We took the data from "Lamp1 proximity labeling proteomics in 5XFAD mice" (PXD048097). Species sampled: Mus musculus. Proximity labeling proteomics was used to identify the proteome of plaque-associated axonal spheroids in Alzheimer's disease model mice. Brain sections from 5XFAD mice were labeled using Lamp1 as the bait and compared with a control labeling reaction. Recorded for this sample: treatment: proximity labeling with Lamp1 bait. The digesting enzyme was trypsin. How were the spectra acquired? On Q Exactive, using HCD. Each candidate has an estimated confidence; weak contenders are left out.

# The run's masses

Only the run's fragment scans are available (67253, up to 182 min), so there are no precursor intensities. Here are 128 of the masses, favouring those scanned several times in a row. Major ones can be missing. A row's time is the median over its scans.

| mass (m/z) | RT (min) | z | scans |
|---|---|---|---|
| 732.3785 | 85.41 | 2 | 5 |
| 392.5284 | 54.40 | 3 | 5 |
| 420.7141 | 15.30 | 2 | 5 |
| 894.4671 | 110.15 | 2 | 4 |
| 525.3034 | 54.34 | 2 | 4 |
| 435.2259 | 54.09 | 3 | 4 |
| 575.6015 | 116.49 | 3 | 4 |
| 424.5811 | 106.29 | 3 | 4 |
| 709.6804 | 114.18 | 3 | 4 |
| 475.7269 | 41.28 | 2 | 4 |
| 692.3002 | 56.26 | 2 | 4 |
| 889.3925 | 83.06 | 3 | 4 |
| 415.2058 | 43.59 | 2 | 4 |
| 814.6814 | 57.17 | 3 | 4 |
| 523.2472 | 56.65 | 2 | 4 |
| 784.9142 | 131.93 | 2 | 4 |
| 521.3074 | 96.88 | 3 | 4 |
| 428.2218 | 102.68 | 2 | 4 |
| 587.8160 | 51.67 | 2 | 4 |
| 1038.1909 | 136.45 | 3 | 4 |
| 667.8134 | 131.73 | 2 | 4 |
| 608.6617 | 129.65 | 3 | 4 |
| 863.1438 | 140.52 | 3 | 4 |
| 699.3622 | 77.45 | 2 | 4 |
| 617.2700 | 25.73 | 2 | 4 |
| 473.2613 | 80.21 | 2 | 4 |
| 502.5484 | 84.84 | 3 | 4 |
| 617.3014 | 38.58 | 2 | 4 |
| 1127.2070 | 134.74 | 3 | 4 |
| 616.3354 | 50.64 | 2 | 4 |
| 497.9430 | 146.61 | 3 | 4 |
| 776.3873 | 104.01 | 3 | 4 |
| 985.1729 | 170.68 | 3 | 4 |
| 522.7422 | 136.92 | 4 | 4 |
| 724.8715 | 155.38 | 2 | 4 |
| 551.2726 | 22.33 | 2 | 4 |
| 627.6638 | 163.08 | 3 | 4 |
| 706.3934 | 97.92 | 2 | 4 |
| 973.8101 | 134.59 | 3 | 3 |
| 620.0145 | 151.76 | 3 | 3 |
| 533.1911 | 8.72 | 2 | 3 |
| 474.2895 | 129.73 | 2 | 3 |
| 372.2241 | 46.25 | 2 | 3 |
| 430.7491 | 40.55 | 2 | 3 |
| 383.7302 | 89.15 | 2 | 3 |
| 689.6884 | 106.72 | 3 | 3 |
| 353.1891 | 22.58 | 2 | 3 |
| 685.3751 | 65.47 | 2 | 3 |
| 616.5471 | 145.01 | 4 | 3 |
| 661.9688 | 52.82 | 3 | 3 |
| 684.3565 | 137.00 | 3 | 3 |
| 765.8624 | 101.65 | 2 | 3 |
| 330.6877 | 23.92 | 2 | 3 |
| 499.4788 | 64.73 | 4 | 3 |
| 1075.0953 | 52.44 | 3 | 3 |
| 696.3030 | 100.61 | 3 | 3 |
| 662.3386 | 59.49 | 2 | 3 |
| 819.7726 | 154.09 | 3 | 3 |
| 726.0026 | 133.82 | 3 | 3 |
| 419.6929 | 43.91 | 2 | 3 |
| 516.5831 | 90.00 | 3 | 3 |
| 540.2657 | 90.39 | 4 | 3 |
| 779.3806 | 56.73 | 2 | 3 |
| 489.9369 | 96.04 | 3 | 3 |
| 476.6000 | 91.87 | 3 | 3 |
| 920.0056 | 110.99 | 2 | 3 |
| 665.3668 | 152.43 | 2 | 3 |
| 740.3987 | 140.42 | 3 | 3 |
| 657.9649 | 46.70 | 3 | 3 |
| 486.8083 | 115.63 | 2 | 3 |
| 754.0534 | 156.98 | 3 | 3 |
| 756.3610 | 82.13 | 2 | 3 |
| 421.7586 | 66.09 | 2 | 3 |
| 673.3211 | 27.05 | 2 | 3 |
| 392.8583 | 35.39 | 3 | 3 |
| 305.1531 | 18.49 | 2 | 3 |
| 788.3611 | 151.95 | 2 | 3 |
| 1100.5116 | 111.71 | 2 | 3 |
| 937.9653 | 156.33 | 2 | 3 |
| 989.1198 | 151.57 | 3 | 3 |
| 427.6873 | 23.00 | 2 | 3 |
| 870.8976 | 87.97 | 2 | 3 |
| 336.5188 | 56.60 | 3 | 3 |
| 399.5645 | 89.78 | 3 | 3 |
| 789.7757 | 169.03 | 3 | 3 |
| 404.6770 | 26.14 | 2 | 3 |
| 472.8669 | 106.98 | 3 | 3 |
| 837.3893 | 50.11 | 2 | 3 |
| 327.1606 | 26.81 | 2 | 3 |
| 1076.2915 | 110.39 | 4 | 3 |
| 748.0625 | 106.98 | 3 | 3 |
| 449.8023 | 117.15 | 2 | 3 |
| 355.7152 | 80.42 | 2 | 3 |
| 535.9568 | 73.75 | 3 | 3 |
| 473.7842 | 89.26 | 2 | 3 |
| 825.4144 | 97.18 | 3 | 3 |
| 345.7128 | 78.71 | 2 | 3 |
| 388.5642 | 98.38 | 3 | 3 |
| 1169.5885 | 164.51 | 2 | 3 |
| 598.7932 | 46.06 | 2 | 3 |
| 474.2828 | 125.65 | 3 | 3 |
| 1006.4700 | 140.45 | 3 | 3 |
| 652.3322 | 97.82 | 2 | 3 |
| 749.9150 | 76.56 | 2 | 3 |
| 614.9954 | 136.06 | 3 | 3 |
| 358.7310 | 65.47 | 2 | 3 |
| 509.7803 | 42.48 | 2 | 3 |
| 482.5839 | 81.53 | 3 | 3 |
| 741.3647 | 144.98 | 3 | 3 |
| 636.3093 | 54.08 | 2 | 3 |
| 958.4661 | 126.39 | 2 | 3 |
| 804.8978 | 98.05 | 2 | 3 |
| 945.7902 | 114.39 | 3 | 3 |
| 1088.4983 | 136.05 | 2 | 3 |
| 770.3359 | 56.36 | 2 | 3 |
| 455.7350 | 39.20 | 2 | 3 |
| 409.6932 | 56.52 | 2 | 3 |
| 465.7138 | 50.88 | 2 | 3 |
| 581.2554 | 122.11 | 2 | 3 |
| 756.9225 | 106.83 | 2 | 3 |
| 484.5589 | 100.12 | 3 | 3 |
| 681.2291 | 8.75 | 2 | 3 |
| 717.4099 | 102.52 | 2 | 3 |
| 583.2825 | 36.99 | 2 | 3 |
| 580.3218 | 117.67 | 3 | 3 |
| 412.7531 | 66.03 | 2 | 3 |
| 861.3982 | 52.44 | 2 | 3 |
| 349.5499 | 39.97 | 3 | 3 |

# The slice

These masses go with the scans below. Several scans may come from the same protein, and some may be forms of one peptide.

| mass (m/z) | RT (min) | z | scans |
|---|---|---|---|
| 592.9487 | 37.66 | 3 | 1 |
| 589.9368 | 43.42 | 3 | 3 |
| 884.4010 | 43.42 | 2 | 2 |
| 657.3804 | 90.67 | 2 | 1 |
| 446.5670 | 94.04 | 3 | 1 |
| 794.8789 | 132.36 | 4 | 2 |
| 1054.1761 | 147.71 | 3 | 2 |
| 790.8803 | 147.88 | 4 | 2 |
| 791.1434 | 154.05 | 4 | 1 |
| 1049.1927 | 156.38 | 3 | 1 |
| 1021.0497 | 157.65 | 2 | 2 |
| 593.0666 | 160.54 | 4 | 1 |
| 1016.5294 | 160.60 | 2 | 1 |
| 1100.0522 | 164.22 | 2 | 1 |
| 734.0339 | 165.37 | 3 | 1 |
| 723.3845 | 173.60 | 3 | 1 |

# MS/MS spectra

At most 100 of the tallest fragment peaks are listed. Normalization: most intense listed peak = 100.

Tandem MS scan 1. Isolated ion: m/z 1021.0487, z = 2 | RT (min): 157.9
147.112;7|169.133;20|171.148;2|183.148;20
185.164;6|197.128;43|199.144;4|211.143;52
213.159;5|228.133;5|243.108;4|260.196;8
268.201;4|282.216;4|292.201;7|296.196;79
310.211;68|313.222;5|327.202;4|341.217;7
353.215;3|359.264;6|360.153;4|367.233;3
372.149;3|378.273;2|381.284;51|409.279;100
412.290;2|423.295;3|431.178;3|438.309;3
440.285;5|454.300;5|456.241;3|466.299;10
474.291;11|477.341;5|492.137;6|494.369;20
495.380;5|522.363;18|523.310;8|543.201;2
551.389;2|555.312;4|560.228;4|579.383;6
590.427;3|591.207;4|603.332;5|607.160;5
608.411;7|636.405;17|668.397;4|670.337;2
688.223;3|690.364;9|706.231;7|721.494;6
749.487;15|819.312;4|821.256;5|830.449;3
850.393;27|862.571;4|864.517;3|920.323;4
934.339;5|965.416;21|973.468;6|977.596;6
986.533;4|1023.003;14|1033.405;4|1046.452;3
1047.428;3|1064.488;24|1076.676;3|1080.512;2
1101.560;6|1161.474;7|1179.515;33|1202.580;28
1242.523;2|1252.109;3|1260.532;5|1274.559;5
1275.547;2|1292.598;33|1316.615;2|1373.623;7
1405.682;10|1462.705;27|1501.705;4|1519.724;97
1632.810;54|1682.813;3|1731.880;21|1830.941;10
Candidates:
#1 LPVVIGGLLDVDC(cam)SEDVIK [0.99]
Source protein: Clathrin heavy chain 1 (Cltc, Q68FD5)
Annotation: {"147.112": "y1", "169.133": "internal PV-CO", "171.148": "internal VV-CO", "183.148": "a2", "185.164": "internal VI-CO", "197.128": "internal PV", "199.144": "internal VV", "211.143": "b2", "213.159": "internal VI", "228.133": "internal IGG", "260.196": "y2", "282.216": "a3", "292.201": "b3-H2O", "296.196": "internal PVV", "310.211": "b3", "327.202": "internal VIGG", "341.217": "internal IGGL", "359.264": "y3", "381.284": "a4", "409.279": "b4", "431.178": "internal SEDV", "466.299": "internal PVVIG", "474.291": "y4", "492.137": "internal DC(cam)SE", "494.369": "a5", "522.363": "b5", "551.389": "a6", "579.383": "b6", "603.332": "y5", "608.411": "a7", "636.405": "b7", "690.364": "y6", "721.494": "a8", "749.487": "b8", "850.393": "y7", "862.571": "b9", "965.416": "y8", "977.596": "b10", "1064.488": "y9", "1076.676": "b11", "1179.515": "y10", "1292.598": "y11", "1405.682": "y12", "1462.705": "y13", "1501.705": "y14-H2O", "1519.724": "y14", "1632.810": "y15", "1682.813": "b16", "1731.880": "y16", "1830.941": "y17"}

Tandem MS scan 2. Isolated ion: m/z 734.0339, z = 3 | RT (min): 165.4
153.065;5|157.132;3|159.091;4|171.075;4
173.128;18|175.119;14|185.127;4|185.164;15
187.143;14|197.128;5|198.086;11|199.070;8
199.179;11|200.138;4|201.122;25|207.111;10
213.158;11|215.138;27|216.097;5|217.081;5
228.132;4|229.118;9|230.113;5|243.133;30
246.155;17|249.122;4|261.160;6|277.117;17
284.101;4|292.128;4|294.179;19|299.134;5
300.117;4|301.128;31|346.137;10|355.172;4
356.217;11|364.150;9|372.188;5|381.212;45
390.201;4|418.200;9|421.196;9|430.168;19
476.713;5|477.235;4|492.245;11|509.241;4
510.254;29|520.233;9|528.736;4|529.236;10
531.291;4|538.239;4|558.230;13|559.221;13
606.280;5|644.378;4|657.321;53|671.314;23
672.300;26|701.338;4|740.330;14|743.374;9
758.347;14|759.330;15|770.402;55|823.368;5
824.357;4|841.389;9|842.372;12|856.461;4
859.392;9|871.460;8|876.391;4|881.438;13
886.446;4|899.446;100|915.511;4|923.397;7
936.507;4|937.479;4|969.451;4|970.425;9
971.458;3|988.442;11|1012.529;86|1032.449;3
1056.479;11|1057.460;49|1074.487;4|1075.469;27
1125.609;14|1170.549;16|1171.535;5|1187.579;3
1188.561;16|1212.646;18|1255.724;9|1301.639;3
Candidates:
#1 YHEQLSTQ(deam)SLIELFESFK [0.98]
Source protein: Clathrin heavy chain 1 (Cltc, Q68FD5)
Annotation: {"173.128": "internal LS-CO", "199.070": "internal Q(deam)S-H2O", "201.122": "internal LS", "215.138": "internal IE-CO", "217.081": "internal Q(deam)S", "243.133": "internal IE", "249.122": "internal FE-CO", "261.160": "internal LF", "277.117": "internal FE", "294.179": "y2", "301.128": "b2", "346.137": "internal FES-H2O", "356.217": "internal LIE", "364.150": "internal FES", "372.188": "internal ELF-H2O", "381.212": "y3", "390.201": "internal ELF", "421.196": "b7-H2O²⁺", "430.168": "b3", "477.235": "internal LFES", "492.245": "y4-H2O", "510.254": "y4", "529.236": "b9-H2O²⁺", "538.239": "b9²⁺", "558.230": "b4", "657.321": "y5", "671.314": "b5", "740.330": "b6-H2O", "758.347": "b6", "770.402": "y6", "841.389": "b7-H2O", "842.372": "b7-NH3", "859.392": "b7", "881.438": "y7-H2O", "899.446": "y7", "970.425": "b8-H2O", "988.442": "b8", "1012.529": "y8", "1057.460": "b9-H2O", "1075.469": "b9", "1125.609": "y9", "1170.549": "b10-H2O", "1171.535": "b10-NH3", "1188.561": "b10", "1212.646": "y10", "1301.639": "b11"}

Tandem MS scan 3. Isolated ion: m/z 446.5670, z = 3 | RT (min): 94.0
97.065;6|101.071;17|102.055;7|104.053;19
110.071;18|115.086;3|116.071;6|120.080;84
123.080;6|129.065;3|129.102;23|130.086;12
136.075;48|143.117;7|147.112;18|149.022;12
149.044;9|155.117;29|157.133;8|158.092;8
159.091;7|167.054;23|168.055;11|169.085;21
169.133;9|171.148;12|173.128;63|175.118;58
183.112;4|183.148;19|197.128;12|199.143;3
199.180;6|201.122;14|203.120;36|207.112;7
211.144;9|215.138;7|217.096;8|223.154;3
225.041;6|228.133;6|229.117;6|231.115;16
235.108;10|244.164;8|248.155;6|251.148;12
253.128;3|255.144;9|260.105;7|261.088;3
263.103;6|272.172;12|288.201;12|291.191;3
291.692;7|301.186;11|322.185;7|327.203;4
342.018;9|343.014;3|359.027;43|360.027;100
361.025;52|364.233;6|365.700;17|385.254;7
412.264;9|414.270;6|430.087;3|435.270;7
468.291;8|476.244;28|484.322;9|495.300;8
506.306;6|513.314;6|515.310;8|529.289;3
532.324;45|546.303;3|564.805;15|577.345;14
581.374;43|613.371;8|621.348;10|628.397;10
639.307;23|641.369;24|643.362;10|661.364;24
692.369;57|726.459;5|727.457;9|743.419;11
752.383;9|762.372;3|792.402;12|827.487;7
Candidates:
#1 VVGAMQLYSVDR [0.90]
Source protein: Clathrin heavy chain 1 (Cltc, Q68FD5)
Annotation: {"101.071": "imm. Q", "104.053": "imm. M", "136.075": "imm. Y", "158.092": "y1-NH3", "171.148": "a2", "175.118": "y1", "199.143": "b2", "327.203": "b4", "476.244": "y4", "639.307": "y5"}
Looks chimeric with: RALATQLPVIPR, charge 3, m/z 445.61; its peaks: y2 272.172, y3 385.254, b4 412.264, y4 484.322, b5 513.314, y5 581.374, b6 641.369

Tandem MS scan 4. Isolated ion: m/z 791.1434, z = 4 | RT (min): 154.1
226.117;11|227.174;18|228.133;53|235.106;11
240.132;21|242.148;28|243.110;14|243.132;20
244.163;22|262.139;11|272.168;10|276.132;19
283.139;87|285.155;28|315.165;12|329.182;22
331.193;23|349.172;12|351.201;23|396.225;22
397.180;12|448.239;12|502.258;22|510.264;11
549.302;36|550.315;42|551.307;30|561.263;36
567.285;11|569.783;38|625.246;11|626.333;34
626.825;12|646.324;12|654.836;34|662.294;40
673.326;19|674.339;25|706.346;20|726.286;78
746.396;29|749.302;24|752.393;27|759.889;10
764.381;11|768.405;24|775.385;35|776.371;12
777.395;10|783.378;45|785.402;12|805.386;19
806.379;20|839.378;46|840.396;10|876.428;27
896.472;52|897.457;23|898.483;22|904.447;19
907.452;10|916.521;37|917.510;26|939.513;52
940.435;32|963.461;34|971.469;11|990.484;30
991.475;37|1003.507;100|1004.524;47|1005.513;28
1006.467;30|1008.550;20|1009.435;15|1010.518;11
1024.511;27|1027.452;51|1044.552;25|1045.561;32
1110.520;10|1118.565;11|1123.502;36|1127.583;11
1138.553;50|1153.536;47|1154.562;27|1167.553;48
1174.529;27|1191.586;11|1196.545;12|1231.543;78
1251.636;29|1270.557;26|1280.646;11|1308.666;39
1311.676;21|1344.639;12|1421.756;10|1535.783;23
Candidates:
#1 FQEHLQLQNLGINPANIGFSTLTM(ox)ESDK [0.99]
Source protein: Clathrin heavy chain 1 (Cltc, Q68FD5)
Annotation: {"262.139": "y2", "276.132": "b2", "283.139": "internal NPA", "285.155": "internal NLG", "349.172": "y3", "396.225": "internal INPA", "397.180": "internal NPAN", "561.263": "b9-NH3²⁺", "569.783": "b9²⁺", "625.246": "y5", "626.333": "b10²⁺", "646.324": "b11-NH3²⁺", "654.836": "b11²⁺", "662.294": "y6-CH4SO", "726.286": "y6", "759.889": "b13-NH3²⁺", "768.405": "b13²⁺", "775.385": "y7-CH4SO", "783.378": "b6", "805.386": "y15-NH3²⁺", "839.378": "y7", "876.428": "y8-CH4SO", "896.472": "b7", "940.435": "y8", "963.461": "y9-CH4SO", "1003.507": "y19-H2O²⁺", "1005.513": "y27³⁺", "1009.435": "y9-H2O", "1024.511": "b8", "1027.452": "y9", "1138.553": "b9", "1167.553": "y11-CH4SO", "1174.529": "y10", "1231.543": "y11", "1251.636": "b10", "1308.666": "b11", "1344.639": "y12", "1421.756": "b12", "1535.783": "b13"}

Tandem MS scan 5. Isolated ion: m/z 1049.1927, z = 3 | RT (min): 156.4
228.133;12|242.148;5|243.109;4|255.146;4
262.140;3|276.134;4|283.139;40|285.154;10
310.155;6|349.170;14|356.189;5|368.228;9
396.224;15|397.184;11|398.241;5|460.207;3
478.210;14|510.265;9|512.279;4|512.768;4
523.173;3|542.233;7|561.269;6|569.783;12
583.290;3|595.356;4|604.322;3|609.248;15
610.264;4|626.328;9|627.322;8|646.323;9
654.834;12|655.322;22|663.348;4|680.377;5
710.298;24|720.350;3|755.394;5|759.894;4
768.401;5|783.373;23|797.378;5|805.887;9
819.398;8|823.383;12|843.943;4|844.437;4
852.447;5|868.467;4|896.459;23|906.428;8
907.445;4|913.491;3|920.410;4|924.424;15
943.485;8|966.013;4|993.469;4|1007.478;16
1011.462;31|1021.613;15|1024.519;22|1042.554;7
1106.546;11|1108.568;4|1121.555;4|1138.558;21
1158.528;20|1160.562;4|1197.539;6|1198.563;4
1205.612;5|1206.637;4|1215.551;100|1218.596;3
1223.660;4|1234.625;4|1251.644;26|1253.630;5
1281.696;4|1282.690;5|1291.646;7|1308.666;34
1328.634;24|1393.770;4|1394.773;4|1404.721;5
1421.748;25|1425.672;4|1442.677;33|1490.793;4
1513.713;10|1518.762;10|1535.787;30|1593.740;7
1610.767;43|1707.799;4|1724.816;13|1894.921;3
Relative to scan 4, this peptide measures about 15.99 Da lighter. The peaks in common include that scan's b10²⁺, b11, b11²⁺, b12, b13, b13²⁺, y2 and y3. Moved by the same mass: that scan's y5 to 609.248, y6 to 710.298, y7 to 823.383, y9 to 1011.462, y10 to 1158.528.
Candidates:
#1 FQEHLQLQNLGINPANIGFSTLTMESDK [0.99]
Source protein: Clathrin heavy chain 1 (Cltc, Q68FD5)
Annotation: {"228.133": "internal NL", "242.148": "internal LQ", "243.109": "internal QN", "262.140": "y2", "276.134": "b2", "283.139": "internal NPA", "285.154": "internal NLG", "349.170": "y3", "356.189": "internal LQN", "396.224": "internal INPA", "397.184": "internal NPAN", "398.241": "internal NLGI", "460.207": "y4-H2O", "478.210": "y4", "512.768": "b8²⁺", "542.233": "b4", "561.269": "b9-NH3²⁺", "569.783": "b9²⁺", "609.248": "y5", "626.328": "b10²⁺", "627.322": "a5", "646.323": "b11-NH3²⁺", "654.834": "b11²⁺", "655.322": "b5", "710.298": "y6", "759.894": "b13-NH3²⁺", "768.401": "b13²⁺", "783.373": "b6", "797.378": "y15-NH3²⁺", "805.887": "y15²⁺", "823.383": "y7", "852.447": "b15²⁺", "868.467": "a7", "896.459": "b7", "906.428": "y8-H2O", "924.424": "y8", "966.013": "b17²⁺", "1011.462": "y9", "1024.519": "b8", "1138.558": "b9", "1158.528": "y10", "1197.539": "y11-H2O", "1215.551": "y11", "1234.625": "b10-NH3", "1251.644": "b10", "1291.646": "b11-NH3", "1308.666": "b11", "1328.634": "y12", "1404.721": "b12-NH3", "1421.748": "b12", "1442.677": "y13", "1513.713": "y14", "1518.762": "b13-NH3", "1535.787": "b13", "1593.740": "y15-NH3", "1610.767": "y15", "1707.799": "y16-NH3", "1724.816": "y16", "1894.921": "y18"}

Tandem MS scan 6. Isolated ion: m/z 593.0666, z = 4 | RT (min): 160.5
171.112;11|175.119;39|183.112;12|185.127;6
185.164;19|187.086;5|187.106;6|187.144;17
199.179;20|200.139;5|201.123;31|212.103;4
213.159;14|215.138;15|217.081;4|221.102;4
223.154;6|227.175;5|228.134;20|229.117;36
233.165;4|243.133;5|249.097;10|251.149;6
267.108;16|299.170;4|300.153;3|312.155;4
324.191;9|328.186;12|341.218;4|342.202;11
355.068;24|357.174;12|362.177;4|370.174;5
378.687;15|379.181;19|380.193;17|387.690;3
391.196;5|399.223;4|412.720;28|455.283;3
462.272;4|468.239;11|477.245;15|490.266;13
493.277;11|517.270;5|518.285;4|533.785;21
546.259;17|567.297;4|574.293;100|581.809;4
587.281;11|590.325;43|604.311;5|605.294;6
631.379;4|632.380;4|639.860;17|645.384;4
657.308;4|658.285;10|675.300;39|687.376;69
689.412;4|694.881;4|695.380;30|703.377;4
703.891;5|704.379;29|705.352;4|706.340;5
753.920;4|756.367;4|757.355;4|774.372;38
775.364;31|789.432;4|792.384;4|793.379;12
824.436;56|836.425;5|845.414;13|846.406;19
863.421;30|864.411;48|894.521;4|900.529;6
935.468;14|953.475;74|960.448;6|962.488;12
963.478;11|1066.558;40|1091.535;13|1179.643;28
Candidates:
#1 KFDVNTSAVQ(deam)VLIEHIGNLDR [0.98]
Source protein: Clathrin heavy chain 1 (Cltc, Q68FD5)
Annotation: {"171.112": "internal AV", "175.119": "y1", "185.164": "internal VL-CO", "199.179": "internal LI-CO", "200.139": "internal NL-CO", "201.123": "internal VQ(deam)-CO", "213.159": "internal VL", "215.138": "internal IE-CO", "223.154": "internal HI-CO", "227.175": "internal LI", "228.134": "internal NL", "229.117": "internal VQ(deam)", "243.133": "internal IE", "249.097": "internal EH-H2O", "251.149": "internal HI", "267.108": "internal EH", "300.153": "internal AVQ(deam)", "328.186": "internal VQ(deam)V", "342.202": "internal Q(deam)VL", "380.193": "internal IEH", "387.690": "b7-H2O²⁺", "391.196": "b3", "399.223": "internal AVQ(deam)V", "412.720": "y7²⁺", "455.283": "internal Q(deam)VLI", "462.272": "a4", "468.239": "y8-H2O²⁺", "477.245": "y8²⁺", "490.266": "b4", "493.277": "internal LIEH", "517.270": "y4", "533.785": "y9²⁺", "574.293": "y5", "581.809": "y10-NH3²⁺", "587.281": "b5-NH3", "590.325": "y10²⁺", "604.311": "b5", "639.860": "y11²⁺", "687.376": "y6", "695.380": "y12-H2O²⁺", "704.379": "y12²⁺", "705.352": "b6", "753.920": "y13²⁺", "774.372": "b7-H2O", "775.364": "b7-NH3", "789.432": "y14²⁺", "792.384": "b7", "824.436": "y7", "845.414": "b8-H2O", "863.421": "b8", "935.468": "y8-H2O", "953.475": "y8", "962.488": "b9", "1066.558": "y9", "1091.535": "b10", "1179.643": "y10"}

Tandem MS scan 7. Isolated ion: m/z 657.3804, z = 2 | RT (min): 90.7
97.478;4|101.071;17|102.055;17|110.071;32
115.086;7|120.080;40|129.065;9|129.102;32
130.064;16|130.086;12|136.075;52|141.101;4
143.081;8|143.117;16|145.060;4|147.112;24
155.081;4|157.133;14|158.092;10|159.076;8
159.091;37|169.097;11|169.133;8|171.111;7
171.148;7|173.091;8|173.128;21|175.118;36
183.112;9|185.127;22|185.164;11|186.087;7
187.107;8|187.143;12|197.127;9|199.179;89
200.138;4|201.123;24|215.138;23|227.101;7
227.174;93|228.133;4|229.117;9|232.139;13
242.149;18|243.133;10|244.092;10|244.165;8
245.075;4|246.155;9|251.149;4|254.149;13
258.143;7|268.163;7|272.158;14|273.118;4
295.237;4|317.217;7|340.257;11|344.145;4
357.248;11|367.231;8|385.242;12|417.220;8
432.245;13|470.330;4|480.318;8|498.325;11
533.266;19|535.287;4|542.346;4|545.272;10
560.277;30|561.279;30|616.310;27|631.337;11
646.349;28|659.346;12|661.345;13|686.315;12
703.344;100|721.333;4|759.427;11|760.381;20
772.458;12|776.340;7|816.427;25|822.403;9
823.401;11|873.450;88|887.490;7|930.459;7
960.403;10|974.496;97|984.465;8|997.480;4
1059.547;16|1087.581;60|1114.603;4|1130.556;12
Candidates:
#1 LLLTGISAQQNR [0.99]
Source protein: Clathrin heavy chain 1 (Cltc, Q68FD5)
Annotation: {"101.071": "imm. Q", "158.092": "y1-NH3", "175.118": "y1", "199.179": "a2", "227.174": "b2", "254.149": "internal LTG-H2O", "258.143": "internal GIS", "272.158": "internal LTG", "340.257": "b3", "385.242": "internal LLTG", "417.220": "y3", "470.330": "a5", "480.318": "b5-H2O", "498.325": "b5", "535.287": "y10-H2O²⁺", "545.272": "y4", "616.310": "y5", "686.315": "y6-NH3", "703.344": "y6", "816.427": "y7", "873.450": "y8", "974.496": "y9", "1087.581": "y10"}

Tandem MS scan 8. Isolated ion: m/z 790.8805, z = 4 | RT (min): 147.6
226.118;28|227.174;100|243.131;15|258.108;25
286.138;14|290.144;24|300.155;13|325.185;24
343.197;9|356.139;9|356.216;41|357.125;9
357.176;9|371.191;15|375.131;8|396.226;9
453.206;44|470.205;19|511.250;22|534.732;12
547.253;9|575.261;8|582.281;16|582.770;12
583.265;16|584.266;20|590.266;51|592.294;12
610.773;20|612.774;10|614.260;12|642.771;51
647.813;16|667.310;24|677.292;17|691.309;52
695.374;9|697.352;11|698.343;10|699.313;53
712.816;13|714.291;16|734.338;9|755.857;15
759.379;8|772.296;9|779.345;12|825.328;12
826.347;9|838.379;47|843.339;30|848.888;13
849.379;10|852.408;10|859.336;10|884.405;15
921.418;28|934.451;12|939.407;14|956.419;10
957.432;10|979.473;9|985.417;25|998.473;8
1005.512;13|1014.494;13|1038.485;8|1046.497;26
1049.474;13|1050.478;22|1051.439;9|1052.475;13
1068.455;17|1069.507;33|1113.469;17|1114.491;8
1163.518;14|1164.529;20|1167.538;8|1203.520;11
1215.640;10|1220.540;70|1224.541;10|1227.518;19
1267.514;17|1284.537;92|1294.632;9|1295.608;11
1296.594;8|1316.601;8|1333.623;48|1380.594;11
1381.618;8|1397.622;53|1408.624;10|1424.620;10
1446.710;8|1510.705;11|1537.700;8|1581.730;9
Candidates:
#1 LLEMNLM(ox)HAPQVADAILGNQM(ox)FTHYDR [0.90]
#2 LLEM(ox)NLMHAPQVADAILGNQM(ox)FTHYDR [0.10]
The site of the modification is ambiguous.
Source protein: Clathrin heavy chain 1 (Cltc, Q68FD5)
Annotation, assuming the first: {"226.118": "internal PQ", "227.174": "b2", "243.131": "internal LE", "258.108": "internal ADA", "286.138": "internal VAD", "290.144": "y2", "300.155": "internal DAI", "325.185": "internal PQV", "356.139": "internal M(ox)HA", "356.216": "b3", "357.176": "internal VADA", "371.191": "internal ADAI", "375.131": "internal EMN", "453.206": "y3", "511.250": "internal PQVAD", "582.281": "internal PQVADA", "584.266": "b5-NH3", "590.266": "y4", "610.773": "y10-CH4SO²⁺", "614.260": "y9²⁺", "642.771": "y10²⁺", "647.813": "b11²⁺", "667.310": "y11-CH4SO²⁺", "691.309": "y5", "697.352": "b12²⁺", "699.313": "y11²⁺", "734.338": "y25⁴⁺", "755.857": "y12²⁺", "838.379": "y6", "848.888": "y14²⁺", "852.408": "y15-CH4SO²⁺", "884.405": "y15²⁺", "921.418": "y7-CH4SO", "985.417": "y7", "998.473": "b8", "1005.512": "b9-CH4SO", "1014.494": "y18-CH4SO²⁺", "1046.497": "y18²⁺", "1049.474": "y8-CH4SO", "1052.475": "b9-NH3", "1069.507": "b9", "1113.469": "y8", "1163.518": "y9-CH4SO", "1220.540": "y10-CH4SO", "1227.518": "y9", "1267.514": "y10-NH3", "1284.537": "y10", "1294.632": "b11", "1333.623": "y11-CH4SO", "1380.594": "y11-NH3", "1397.622": "y11", "1446.710": "b13-H2O", "1510.705": "y12", "1581.730": "y13"}

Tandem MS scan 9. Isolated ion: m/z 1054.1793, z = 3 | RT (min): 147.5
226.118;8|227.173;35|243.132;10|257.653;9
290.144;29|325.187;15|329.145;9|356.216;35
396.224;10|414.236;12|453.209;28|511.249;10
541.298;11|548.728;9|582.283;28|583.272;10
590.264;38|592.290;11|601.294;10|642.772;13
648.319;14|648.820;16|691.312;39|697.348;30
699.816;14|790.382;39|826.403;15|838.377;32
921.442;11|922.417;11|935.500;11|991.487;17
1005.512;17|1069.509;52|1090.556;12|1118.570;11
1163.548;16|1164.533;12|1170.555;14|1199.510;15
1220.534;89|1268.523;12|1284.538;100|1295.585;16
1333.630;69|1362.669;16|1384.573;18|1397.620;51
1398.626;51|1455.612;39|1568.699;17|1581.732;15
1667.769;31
The same neutral mass as scan 8, at another charge and at about the same time. Shared peaks include that scan's y3, y4, y5, y6, y10, y10²⁺, y11 and y13.
Candidates:
#1 LLEMNLM(ox)HAPQVADAILGNQM(ox)FTHYDR [0.80]
#2 LLEM(ox)NLMHAPQVADAILGNQM(ox)FTHYDR [0.10]
The site of the modification is ambiguous.
Source protein: Clathrin heavy chain 1 (Cltc, Q68FD5)
Annotation, assuming the first: {"226.118": "internal PQ", "227.173": "b2", "243.132": "internal LE", "290.144": "y2", "325.187": "internal PQV", "356.216": "b3", "396.224": "internal APQV", "453.209": "y3", "511.249": "internal PQVAD", "548.728": "y8-NH3²⁺", "582.283": "internal PQVADA", "590.264": "y4", "601.294": "b5", "642.772": "y10²⁺", "691.312": "y5", "697.348": "b12²⁺", "790.382": "b14²⁺", "838.377": "y6", "1005.512": "b9-CH4SO", "1069.509": "b9", "1220.534": "y10-CH4SO", "1284.538": "y10", "1397.620": "y11", "1398.626": "y11+i", "1581.732": "y13"}

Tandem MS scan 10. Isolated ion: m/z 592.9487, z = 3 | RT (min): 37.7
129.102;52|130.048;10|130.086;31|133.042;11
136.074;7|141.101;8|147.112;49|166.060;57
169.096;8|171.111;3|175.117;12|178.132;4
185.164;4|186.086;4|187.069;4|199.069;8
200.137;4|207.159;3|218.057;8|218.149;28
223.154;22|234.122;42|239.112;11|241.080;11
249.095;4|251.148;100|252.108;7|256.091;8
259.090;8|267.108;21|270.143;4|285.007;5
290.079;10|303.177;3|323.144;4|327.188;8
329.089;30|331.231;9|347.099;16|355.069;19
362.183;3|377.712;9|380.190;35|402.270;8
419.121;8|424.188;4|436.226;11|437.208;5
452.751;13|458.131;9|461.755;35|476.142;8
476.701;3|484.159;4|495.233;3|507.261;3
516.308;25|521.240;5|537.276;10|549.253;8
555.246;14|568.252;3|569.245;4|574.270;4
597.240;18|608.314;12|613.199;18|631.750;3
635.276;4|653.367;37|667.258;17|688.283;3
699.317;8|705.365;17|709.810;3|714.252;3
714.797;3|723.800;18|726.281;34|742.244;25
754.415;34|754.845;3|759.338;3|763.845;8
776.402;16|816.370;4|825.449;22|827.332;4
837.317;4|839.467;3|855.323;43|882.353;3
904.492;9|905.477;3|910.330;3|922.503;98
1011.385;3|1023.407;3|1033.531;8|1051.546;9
Candidates:
#1 IHEGC(cam)EEPATHNALAK [0.99]
Source protein: Clathrin heavy chain 1 (Cltc, Q68FD5)
Annotation: {"129.102": "y1-H2O", "130.086": "y1-NH3", "133.042": "imm. C(cam)", "141.101": "internal PA-CO", "147.112": "y1", "169.096": "internal PA", "186.086": "internal NA", "187.069": "internal EG", "200.137": "y2-H2O", "218.057": "internal GC(cam)", "218.149": "y2", "223.154": "a2", "239.112": "internal TH", "241.080": "internal EE-H2O", "249.095": "internal HE-H2O", "251.148": "b2", "252.108": "internal HN", "259.090": "internal EE", "267.108": "internal HE", "270.143": "internal PAT", "290.079": "internal C(cam)E", "323.144": "internal HNA", "327.188": "y6²⁺", "329.089": "internal EGC(cam)-H2O", "331.231": "y3", "347.099": "internal EGC(cam)", "362.183": "b3-H2O", "377.712": "y7²⁺", "380.190": "b3", "402.270": "y4", "419.121": "internal C(cam)EE", "424.188": "internal ATHN", "436.226": "internal HNAL", "437.208": "b4", "452.751": "y9-H2O²⁺", "461.755": "y9²⁺", "476.142": "internal EGC(cam)E", "484.159": "internal HEGC(cam)", "516.308": "y5", "521.240": "internal PATHN", "555.246": "y15³⁺", "569.245": "a5", "597.240": "b5", "653.367": "y6", "688.283": "b12²⁺", "699.317": "y13²⁺", "714.797": "b13-H2O²⁺", "723.800": "b13²⁺", "726.281": "b6", "754.415": "y7", "754.845": "y14-H2O²⁺", "763.845": "y14²⁺", "825.449": "y8", "827.332": "a7", "837.317": "b7-H2O", "855.323": "b7", "904.492": "y9-H2O", "905.477": "y9-NH3", "922.503": "y9", "1023.407": "b9", "1033.531": "y10-H2O", "1051.546": "y10"}

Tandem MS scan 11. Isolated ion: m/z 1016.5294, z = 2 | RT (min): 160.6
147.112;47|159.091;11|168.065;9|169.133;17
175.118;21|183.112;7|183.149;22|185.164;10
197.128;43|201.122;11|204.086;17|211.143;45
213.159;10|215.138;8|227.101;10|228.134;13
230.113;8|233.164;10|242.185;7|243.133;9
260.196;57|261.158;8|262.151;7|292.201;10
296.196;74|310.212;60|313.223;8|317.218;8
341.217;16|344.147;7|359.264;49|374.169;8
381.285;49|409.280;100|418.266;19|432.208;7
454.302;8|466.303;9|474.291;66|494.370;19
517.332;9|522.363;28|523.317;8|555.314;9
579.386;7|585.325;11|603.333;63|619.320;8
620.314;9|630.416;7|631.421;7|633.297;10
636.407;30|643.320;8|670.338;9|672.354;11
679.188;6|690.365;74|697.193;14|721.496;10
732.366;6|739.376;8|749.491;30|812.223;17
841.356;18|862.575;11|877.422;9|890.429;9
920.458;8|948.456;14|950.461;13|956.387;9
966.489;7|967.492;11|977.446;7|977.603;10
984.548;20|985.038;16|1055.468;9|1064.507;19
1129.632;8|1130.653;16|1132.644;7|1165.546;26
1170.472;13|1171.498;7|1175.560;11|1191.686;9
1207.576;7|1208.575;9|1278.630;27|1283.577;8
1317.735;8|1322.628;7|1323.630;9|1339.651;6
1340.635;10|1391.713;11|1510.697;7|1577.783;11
Relative to scan 1, the neutral mass is about 9.04 Da lighter. Recurring here: scan 1's b9, b10, y1, y2, y3, y4, y5 and y6. Moved by the same mass: that scan's y7 to 841.356, y8 to 956.387, y10 to 1170.472, y14 to 1510.697.
Candidates:
#1 LPVVIGGLLDVDC(triox)SEDVIK [0.90]
Source protein: Clathrin heavy chain 1 (Cltc, Q68FD5)
Annotation: {"147.112": "y1", "169.133": "internal PV-CO", "183.149": "a2", "185.164": "internal VI-CO", "197.128": "internal PV", "211.143": "b2", "213.159": "internal VI", "228.134": "internal IGG", "242.185": "y2-H2O", "260.196": "y2", "292.201": "b3-H2O", "296.196": "internal PVV", "310.212": "b3", "341.217": "internal IGGL", "359.264": "y3", "381.285": "a4", "409.280": "b4", "466.303": "internal PVVIG", "474.291": "y4", "494.370": "a5", "522.363": "b5", "579.386": "b6", "585.325": "y5-H2O", "603.333": "y5", "636.407": "b7", "672.354": "y6-H2O", "690.365": "y6", "721.496": "a8", "749.491": "b8", "841.356": "y7", "862.575": "b9", "956.387": "y8", "977.603": "b10", "1170.472": "y10", "1191.686": "b12", "1510.697": "y14"}

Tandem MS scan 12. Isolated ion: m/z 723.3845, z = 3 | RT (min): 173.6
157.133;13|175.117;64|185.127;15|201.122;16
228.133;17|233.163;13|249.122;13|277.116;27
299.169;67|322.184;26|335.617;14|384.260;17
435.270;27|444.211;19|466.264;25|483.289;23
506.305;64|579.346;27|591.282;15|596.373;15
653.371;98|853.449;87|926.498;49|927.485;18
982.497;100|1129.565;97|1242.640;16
Candidates:
#1 IANIAISNELFEEAFAIFR [0.99]
Source protein: Clathrin heavy chain 1 (Cltc, Q68FD5)
Annotation: {"157.133": "a2", "175.117": "y1", "185.127": "b2", "201.122": "internal IS", "228.133": "internal NI", "249.122": "internal FE-CO", "277.116": "internal FE", "299.169": "b3", "322.184": "y2", "435.270": "y3", "466.264": "b5-NH3", "483.289": "b5", "506.305": "y4", "579.346": "b6-NH3", "596.373": "b6", "653.371": "y5", "853.449": "y7", "926.498": "b9", "982.497": "y8", "1129.565": "y9", "1242.640": "y10"}

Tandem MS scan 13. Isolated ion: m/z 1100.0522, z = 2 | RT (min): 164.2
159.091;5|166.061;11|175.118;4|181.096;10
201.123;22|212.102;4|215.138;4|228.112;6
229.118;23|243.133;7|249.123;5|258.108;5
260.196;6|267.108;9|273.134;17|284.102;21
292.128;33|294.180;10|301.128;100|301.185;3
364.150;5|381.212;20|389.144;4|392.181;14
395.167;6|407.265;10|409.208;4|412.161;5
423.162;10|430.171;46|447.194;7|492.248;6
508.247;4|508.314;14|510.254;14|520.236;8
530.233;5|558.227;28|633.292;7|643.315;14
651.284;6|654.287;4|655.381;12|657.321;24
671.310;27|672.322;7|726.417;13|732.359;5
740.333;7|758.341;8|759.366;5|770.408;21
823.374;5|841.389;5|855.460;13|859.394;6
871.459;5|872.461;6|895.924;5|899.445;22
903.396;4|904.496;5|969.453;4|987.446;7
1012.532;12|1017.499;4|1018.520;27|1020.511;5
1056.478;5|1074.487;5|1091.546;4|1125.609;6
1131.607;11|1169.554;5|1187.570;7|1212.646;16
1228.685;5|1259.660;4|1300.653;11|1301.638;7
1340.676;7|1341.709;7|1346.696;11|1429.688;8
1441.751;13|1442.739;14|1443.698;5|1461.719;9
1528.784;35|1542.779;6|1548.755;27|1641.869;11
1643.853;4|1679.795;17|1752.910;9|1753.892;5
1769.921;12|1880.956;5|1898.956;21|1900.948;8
Compared with scan 2, this peptide measures about 0.99 Da lighter. Recurring here: scan 2's y3, y4, y5, y6, y7, y8, y9 and y10. Shifted by that mass: scan 2's b8 to 987.446, b9 to 1074.487, b10 to 1187.570, b11 to 1300.653.
Candidates:
#1 YHEQLSTQSLIELFESFK [0.99]
Source protein: Clathrin heavy chain 1 (Cltc, Q68FD5)
Annotation: {"201.123": "internal LS", "215.138": "internal IE-CO", "243.133": "internal IE", "258.108": "internal EQ", "267.108": "internal HE", "273.134": "a2", "294.180": "y2", "301.128": "b2", "364.150": "internal FES", "381.212": "y3", "395.167": "internal HEQ", "412.161": "b3-H2O", "430.171": "b3", "492.248": "y4-H2O", "508.247": "internal HEQL", "510.254": "y4", "530.233": "a4", "558.227": "b4", "643.315": "a5", "654.287": "b5-NH3", "657.321": "y5", "671.310": "b5", "740.333": "b6-H2O", "758.341": "b6", "770.408": "y6", "841.389": "b7-H2O", "859.394": "b7", "899.445": "y7", "969.453": "b8-H2O", "987.446": "b8", "1012.532": "y8", "1018.520": "y17²⁺", "1056.478": "b9-H2O", "1074.487": "b9", "1091.546": "parent-NH3²⁺", "1125.609": "y9", "1169.554": "b10-H2O", "1187.570": "b10", "1212.646": "y10", "1300.653": "b11", "1429.688": "b12", "1441.751": "y12", "1528.784": "y13", "1542.779": "b13", "1641.869": "y14", "1752.910": "y15-NH3", "1769.921": "y15", "1880.956": "y16-H2O", "1898.956": "y16"}
Looks chimeric with: DLYQMSDSQLYEAFTFLK, charge 2, m/z 1100.02; its peaks: b2 229.118, y2 260.196, b3 392.181, y3 407.265, y4 508.314, b4 520.236, y5 655.381, y6 726.417, y7 855.460, y9 1131.607, y10 1259.660, y11 1346.696, y12 1461.719, y13 1548.755, y14 1679.795

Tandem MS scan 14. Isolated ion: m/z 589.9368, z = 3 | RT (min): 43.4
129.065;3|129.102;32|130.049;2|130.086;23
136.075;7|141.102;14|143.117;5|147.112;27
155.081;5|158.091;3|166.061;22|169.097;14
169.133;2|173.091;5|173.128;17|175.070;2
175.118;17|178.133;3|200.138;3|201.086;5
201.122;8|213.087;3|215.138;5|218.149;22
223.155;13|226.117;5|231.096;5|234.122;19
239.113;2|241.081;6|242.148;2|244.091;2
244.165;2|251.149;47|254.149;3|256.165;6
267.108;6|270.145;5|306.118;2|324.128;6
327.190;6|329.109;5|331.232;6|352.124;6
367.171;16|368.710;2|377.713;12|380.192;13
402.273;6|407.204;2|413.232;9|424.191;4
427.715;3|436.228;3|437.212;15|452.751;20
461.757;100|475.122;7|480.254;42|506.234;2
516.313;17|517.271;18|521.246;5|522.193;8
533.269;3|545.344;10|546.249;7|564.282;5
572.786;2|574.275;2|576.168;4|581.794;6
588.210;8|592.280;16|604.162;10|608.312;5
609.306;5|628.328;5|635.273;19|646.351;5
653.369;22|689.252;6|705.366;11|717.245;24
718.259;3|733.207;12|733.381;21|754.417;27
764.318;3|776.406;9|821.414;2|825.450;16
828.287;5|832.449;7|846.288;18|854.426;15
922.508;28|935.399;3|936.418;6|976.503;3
Relative to scan 10, this peptide measures about 9.04 Da lighter. The peaks in common include that scan's y5, y6, y6²⁺, y7, y7²⁺, y8, y9 and y9²⁺. Moved by the same mass: scan 10's b5 to 588.210, b6 to 717.245, b7 to 846.288.
Candidates:
#1 IHEGC(triox)EEPATHNALAK [0.90]
Source protein: Clathrin heavy chain 1 (Cltc, Q68FD5)
Annotation: {"129.102": "y1-H2O", "130.086": "y1-NH3", "141.102": "internal PA-CO", "147.112": "y1", "155.081": "internal AT-H2O", "169.097": "internal PA", "173.091": "internal AT", "200.138": "y2-H2O", "201.122": "y2-NH3", "218.149": "y2", "223.155": "a2", "239.113": "internal TH", "251.149": "b2", "256.165": "internal ALA", "267.108": "internal HE", "270.145": "internal PAT", "306.118": "internal HEG-H2O", "324.128": "internal HEG", "327.190": "y6²⁺", "331.232": "y3", "368.710": "y7-H2O²⁺", "377.713": "y7²⁺", "380.192": "b3", "402.273": "y4", "407.204": "internal PATH", "413.232": "y8²⁺", "424.191": "internal ATHN", "436.228": "internal HNAL", "437.212": "b4", "452.751": "y9-H2O²⁺", "461.757": "y9²⁺", "475.122": "internal HEGC(triox)", "516.313": "y5", "517.271": "y10-H2O²⁺", "521.246": "internal PATHN", "581.794": "y11-H2O²⁺", "588.210": "b5", "592.280": "internal PATHNA", "653.369": "y6", "689.252": "a6", "717.245": "b6", "754.417": "y7", "825.450": "y8", "828.287": "b7-H2O", "846.288": "b7", "922.508": "y9"}

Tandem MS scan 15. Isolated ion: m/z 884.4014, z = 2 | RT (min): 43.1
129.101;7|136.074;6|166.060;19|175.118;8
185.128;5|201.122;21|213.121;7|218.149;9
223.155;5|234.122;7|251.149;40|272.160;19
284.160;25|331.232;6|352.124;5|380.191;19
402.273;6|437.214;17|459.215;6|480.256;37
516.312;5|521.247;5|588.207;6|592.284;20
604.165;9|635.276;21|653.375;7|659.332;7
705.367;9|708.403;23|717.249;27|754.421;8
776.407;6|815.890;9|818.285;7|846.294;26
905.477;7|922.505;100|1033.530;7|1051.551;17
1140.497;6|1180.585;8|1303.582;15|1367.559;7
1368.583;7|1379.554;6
The same neutral mass as scan 14, in a different charge state and at about the same time. Recurring here: that scan's b7, y2, y3, y4, y5, y6, y7 and y9.
Candidates:
#1 IHEGC(triox)EEPATHNALAK [0.90]
Source protein: Clathrin heavy chain 1 (Cltc, Q68FD5)
Annotation: {"129.101": "y1-H2O", "185.128": "internal AL", "201.122": "y2-NH3", "218.149": "y2", "223.155": "a2", "251.149": "b2", "331.232": "y3", "380.191": "b3", "402.273": "y4", "437.214": "b4", "516.312": "y5", "521.247": "internal PATHN", "588.207": "b5", "592.284": "internal PATHNA", "653.375": "y6", "717.249": "b6", "754.421": "y7", "846.294": "b7", "905.477": "y9-NH3", "922.505": "y9", "1033.530": "y10-H2O", "1051.551": "y10", "1180.585": "y11"}

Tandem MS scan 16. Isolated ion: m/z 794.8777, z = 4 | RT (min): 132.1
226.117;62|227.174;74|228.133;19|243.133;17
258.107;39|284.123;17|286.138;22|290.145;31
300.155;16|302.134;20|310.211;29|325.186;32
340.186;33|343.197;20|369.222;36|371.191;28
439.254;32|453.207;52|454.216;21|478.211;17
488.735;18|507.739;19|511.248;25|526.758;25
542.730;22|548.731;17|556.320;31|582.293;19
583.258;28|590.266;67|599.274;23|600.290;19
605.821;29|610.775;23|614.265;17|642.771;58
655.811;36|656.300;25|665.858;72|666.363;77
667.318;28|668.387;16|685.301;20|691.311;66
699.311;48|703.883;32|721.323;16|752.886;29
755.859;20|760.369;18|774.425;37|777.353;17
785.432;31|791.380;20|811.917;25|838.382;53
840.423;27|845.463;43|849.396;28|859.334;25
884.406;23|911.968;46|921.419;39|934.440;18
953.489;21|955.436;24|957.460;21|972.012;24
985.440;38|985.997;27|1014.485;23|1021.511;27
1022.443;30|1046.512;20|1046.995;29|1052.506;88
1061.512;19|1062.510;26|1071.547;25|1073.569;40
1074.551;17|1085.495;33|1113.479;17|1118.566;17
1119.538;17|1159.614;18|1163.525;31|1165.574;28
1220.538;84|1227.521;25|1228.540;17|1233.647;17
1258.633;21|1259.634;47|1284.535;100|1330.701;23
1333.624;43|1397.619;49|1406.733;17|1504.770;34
Candidates:
#1 LLEM(diox)NLMHAPQVADAILGNQM(ox)FTHYDR [0.50]
#2 LLEMNLM(diox)HAPQVADAILGNQM(ox)FTHYDR [0.35]
The site of the modification is ambiguous.
Source protein: Clathrin heavy chain 1 (Cltc, Q68FD5)
Annotation, assuming the first: {"227.174": "b2", "258.107": "internal ADA", "286.138": "internal VAD", "290.145": "y2", "300.155": "internal DAI", "325.186": "internal PQV", "371.191": "internal ADAI", "453.207": "y3", "507.739": "b8²⁺", "511.248": "internal PQVAD", "548.731": "y8-NH3²⁺", "590.266": "y4", "610.775": "y10-CH4SO²⁺", "614.265": "y9²⁺", "642.771": "y10²⁺", "655.811": "b11²⁺", "667.318": "y11-CH4SO²⁺", "691.311": "y5", "699.311": "y11²⁺", "755.859": "y12²⁺", "791.380": "y13²⁺", "838.382": "y6", "884.406": "y15²⁺", "921.419": "y7-CH4SO", "1085.495": "b9", "1113.479": "y8", "1163.525": "y9-CH4SO", "1220.538": "y10-CH4SO", "1227.521": "y9", "1284.535": "y10", "1333.624": "y11-CH4SO", "1397.619": "y11"}

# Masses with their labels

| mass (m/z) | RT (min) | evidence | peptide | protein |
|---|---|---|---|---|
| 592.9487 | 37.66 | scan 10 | IHEGC(cam)EEPATHNALAK | Cltc |
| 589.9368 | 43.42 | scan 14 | IHEGC(triox)EEPATHNALAK | Cltc |
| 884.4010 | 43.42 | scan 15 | IHEGC(triox)EEPATHNALAK | Cltc |
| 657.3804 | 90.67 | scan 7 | LLLTGISAQQNR | Cltc |
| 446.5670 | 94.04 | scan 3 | VVGAMQLYSVDR | Cltc |
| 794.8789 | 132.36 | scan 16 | LLEM(diox)NLMHAPQVADAILGNQM(ox)FTHYDR (site uncertain) | Cltc |
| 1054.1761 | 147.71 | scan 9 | LLEMNLM(ox)HAPQVADAILGNQM(ox)FTHYDR (site uncertain) | Cltc |
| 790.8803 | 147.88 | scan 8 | LLEMNLM(ox)HAPQVADAILGNQM(ox)FTHYDR (site uncertain) | Cltc |
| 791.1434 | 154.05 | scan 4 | FQEHLQLQNLGINPANIGFSTLTM(ox)ESDK | Cltc |
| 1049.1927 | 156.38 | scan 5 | FQEHLQLQNLGINPANIGFSTLTMESDK | Cltc |
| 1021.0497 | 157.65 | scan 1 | LPVVIGGLLDVDC(cam)SEDVIK | Cltc |
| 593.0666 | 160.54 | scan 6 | KFDVNTSAVQ(deam)VLIEHIGNLDR | Cltc |
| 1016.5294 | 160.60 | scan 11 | LPVVIGGLLDVDC(triox)SEDVIK | Cltc |
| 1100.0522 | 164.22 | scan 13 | YHEQLSTQSLIELFESFK | Cltc |
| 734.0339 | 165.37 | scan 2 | YHEQLSTQ(deam)SLIELFESFK | Cltc |
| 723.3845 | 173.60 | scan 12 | IANIAISNELFEEAFAIFR | Cltc |

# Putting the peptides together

- Scans 1, 2, 3, 4, 5, 6, 7, 8, 9, 10, 11, 12, 13, 14, 15 and 16: 9 peptides of Clathrin heavy chain 1 (Cltc, Q68FD5). These scans cover residues 9-36, 165-188, 584-610, 689-706, 812-830, 866-881 and 1055-1094 of its 1675 residues.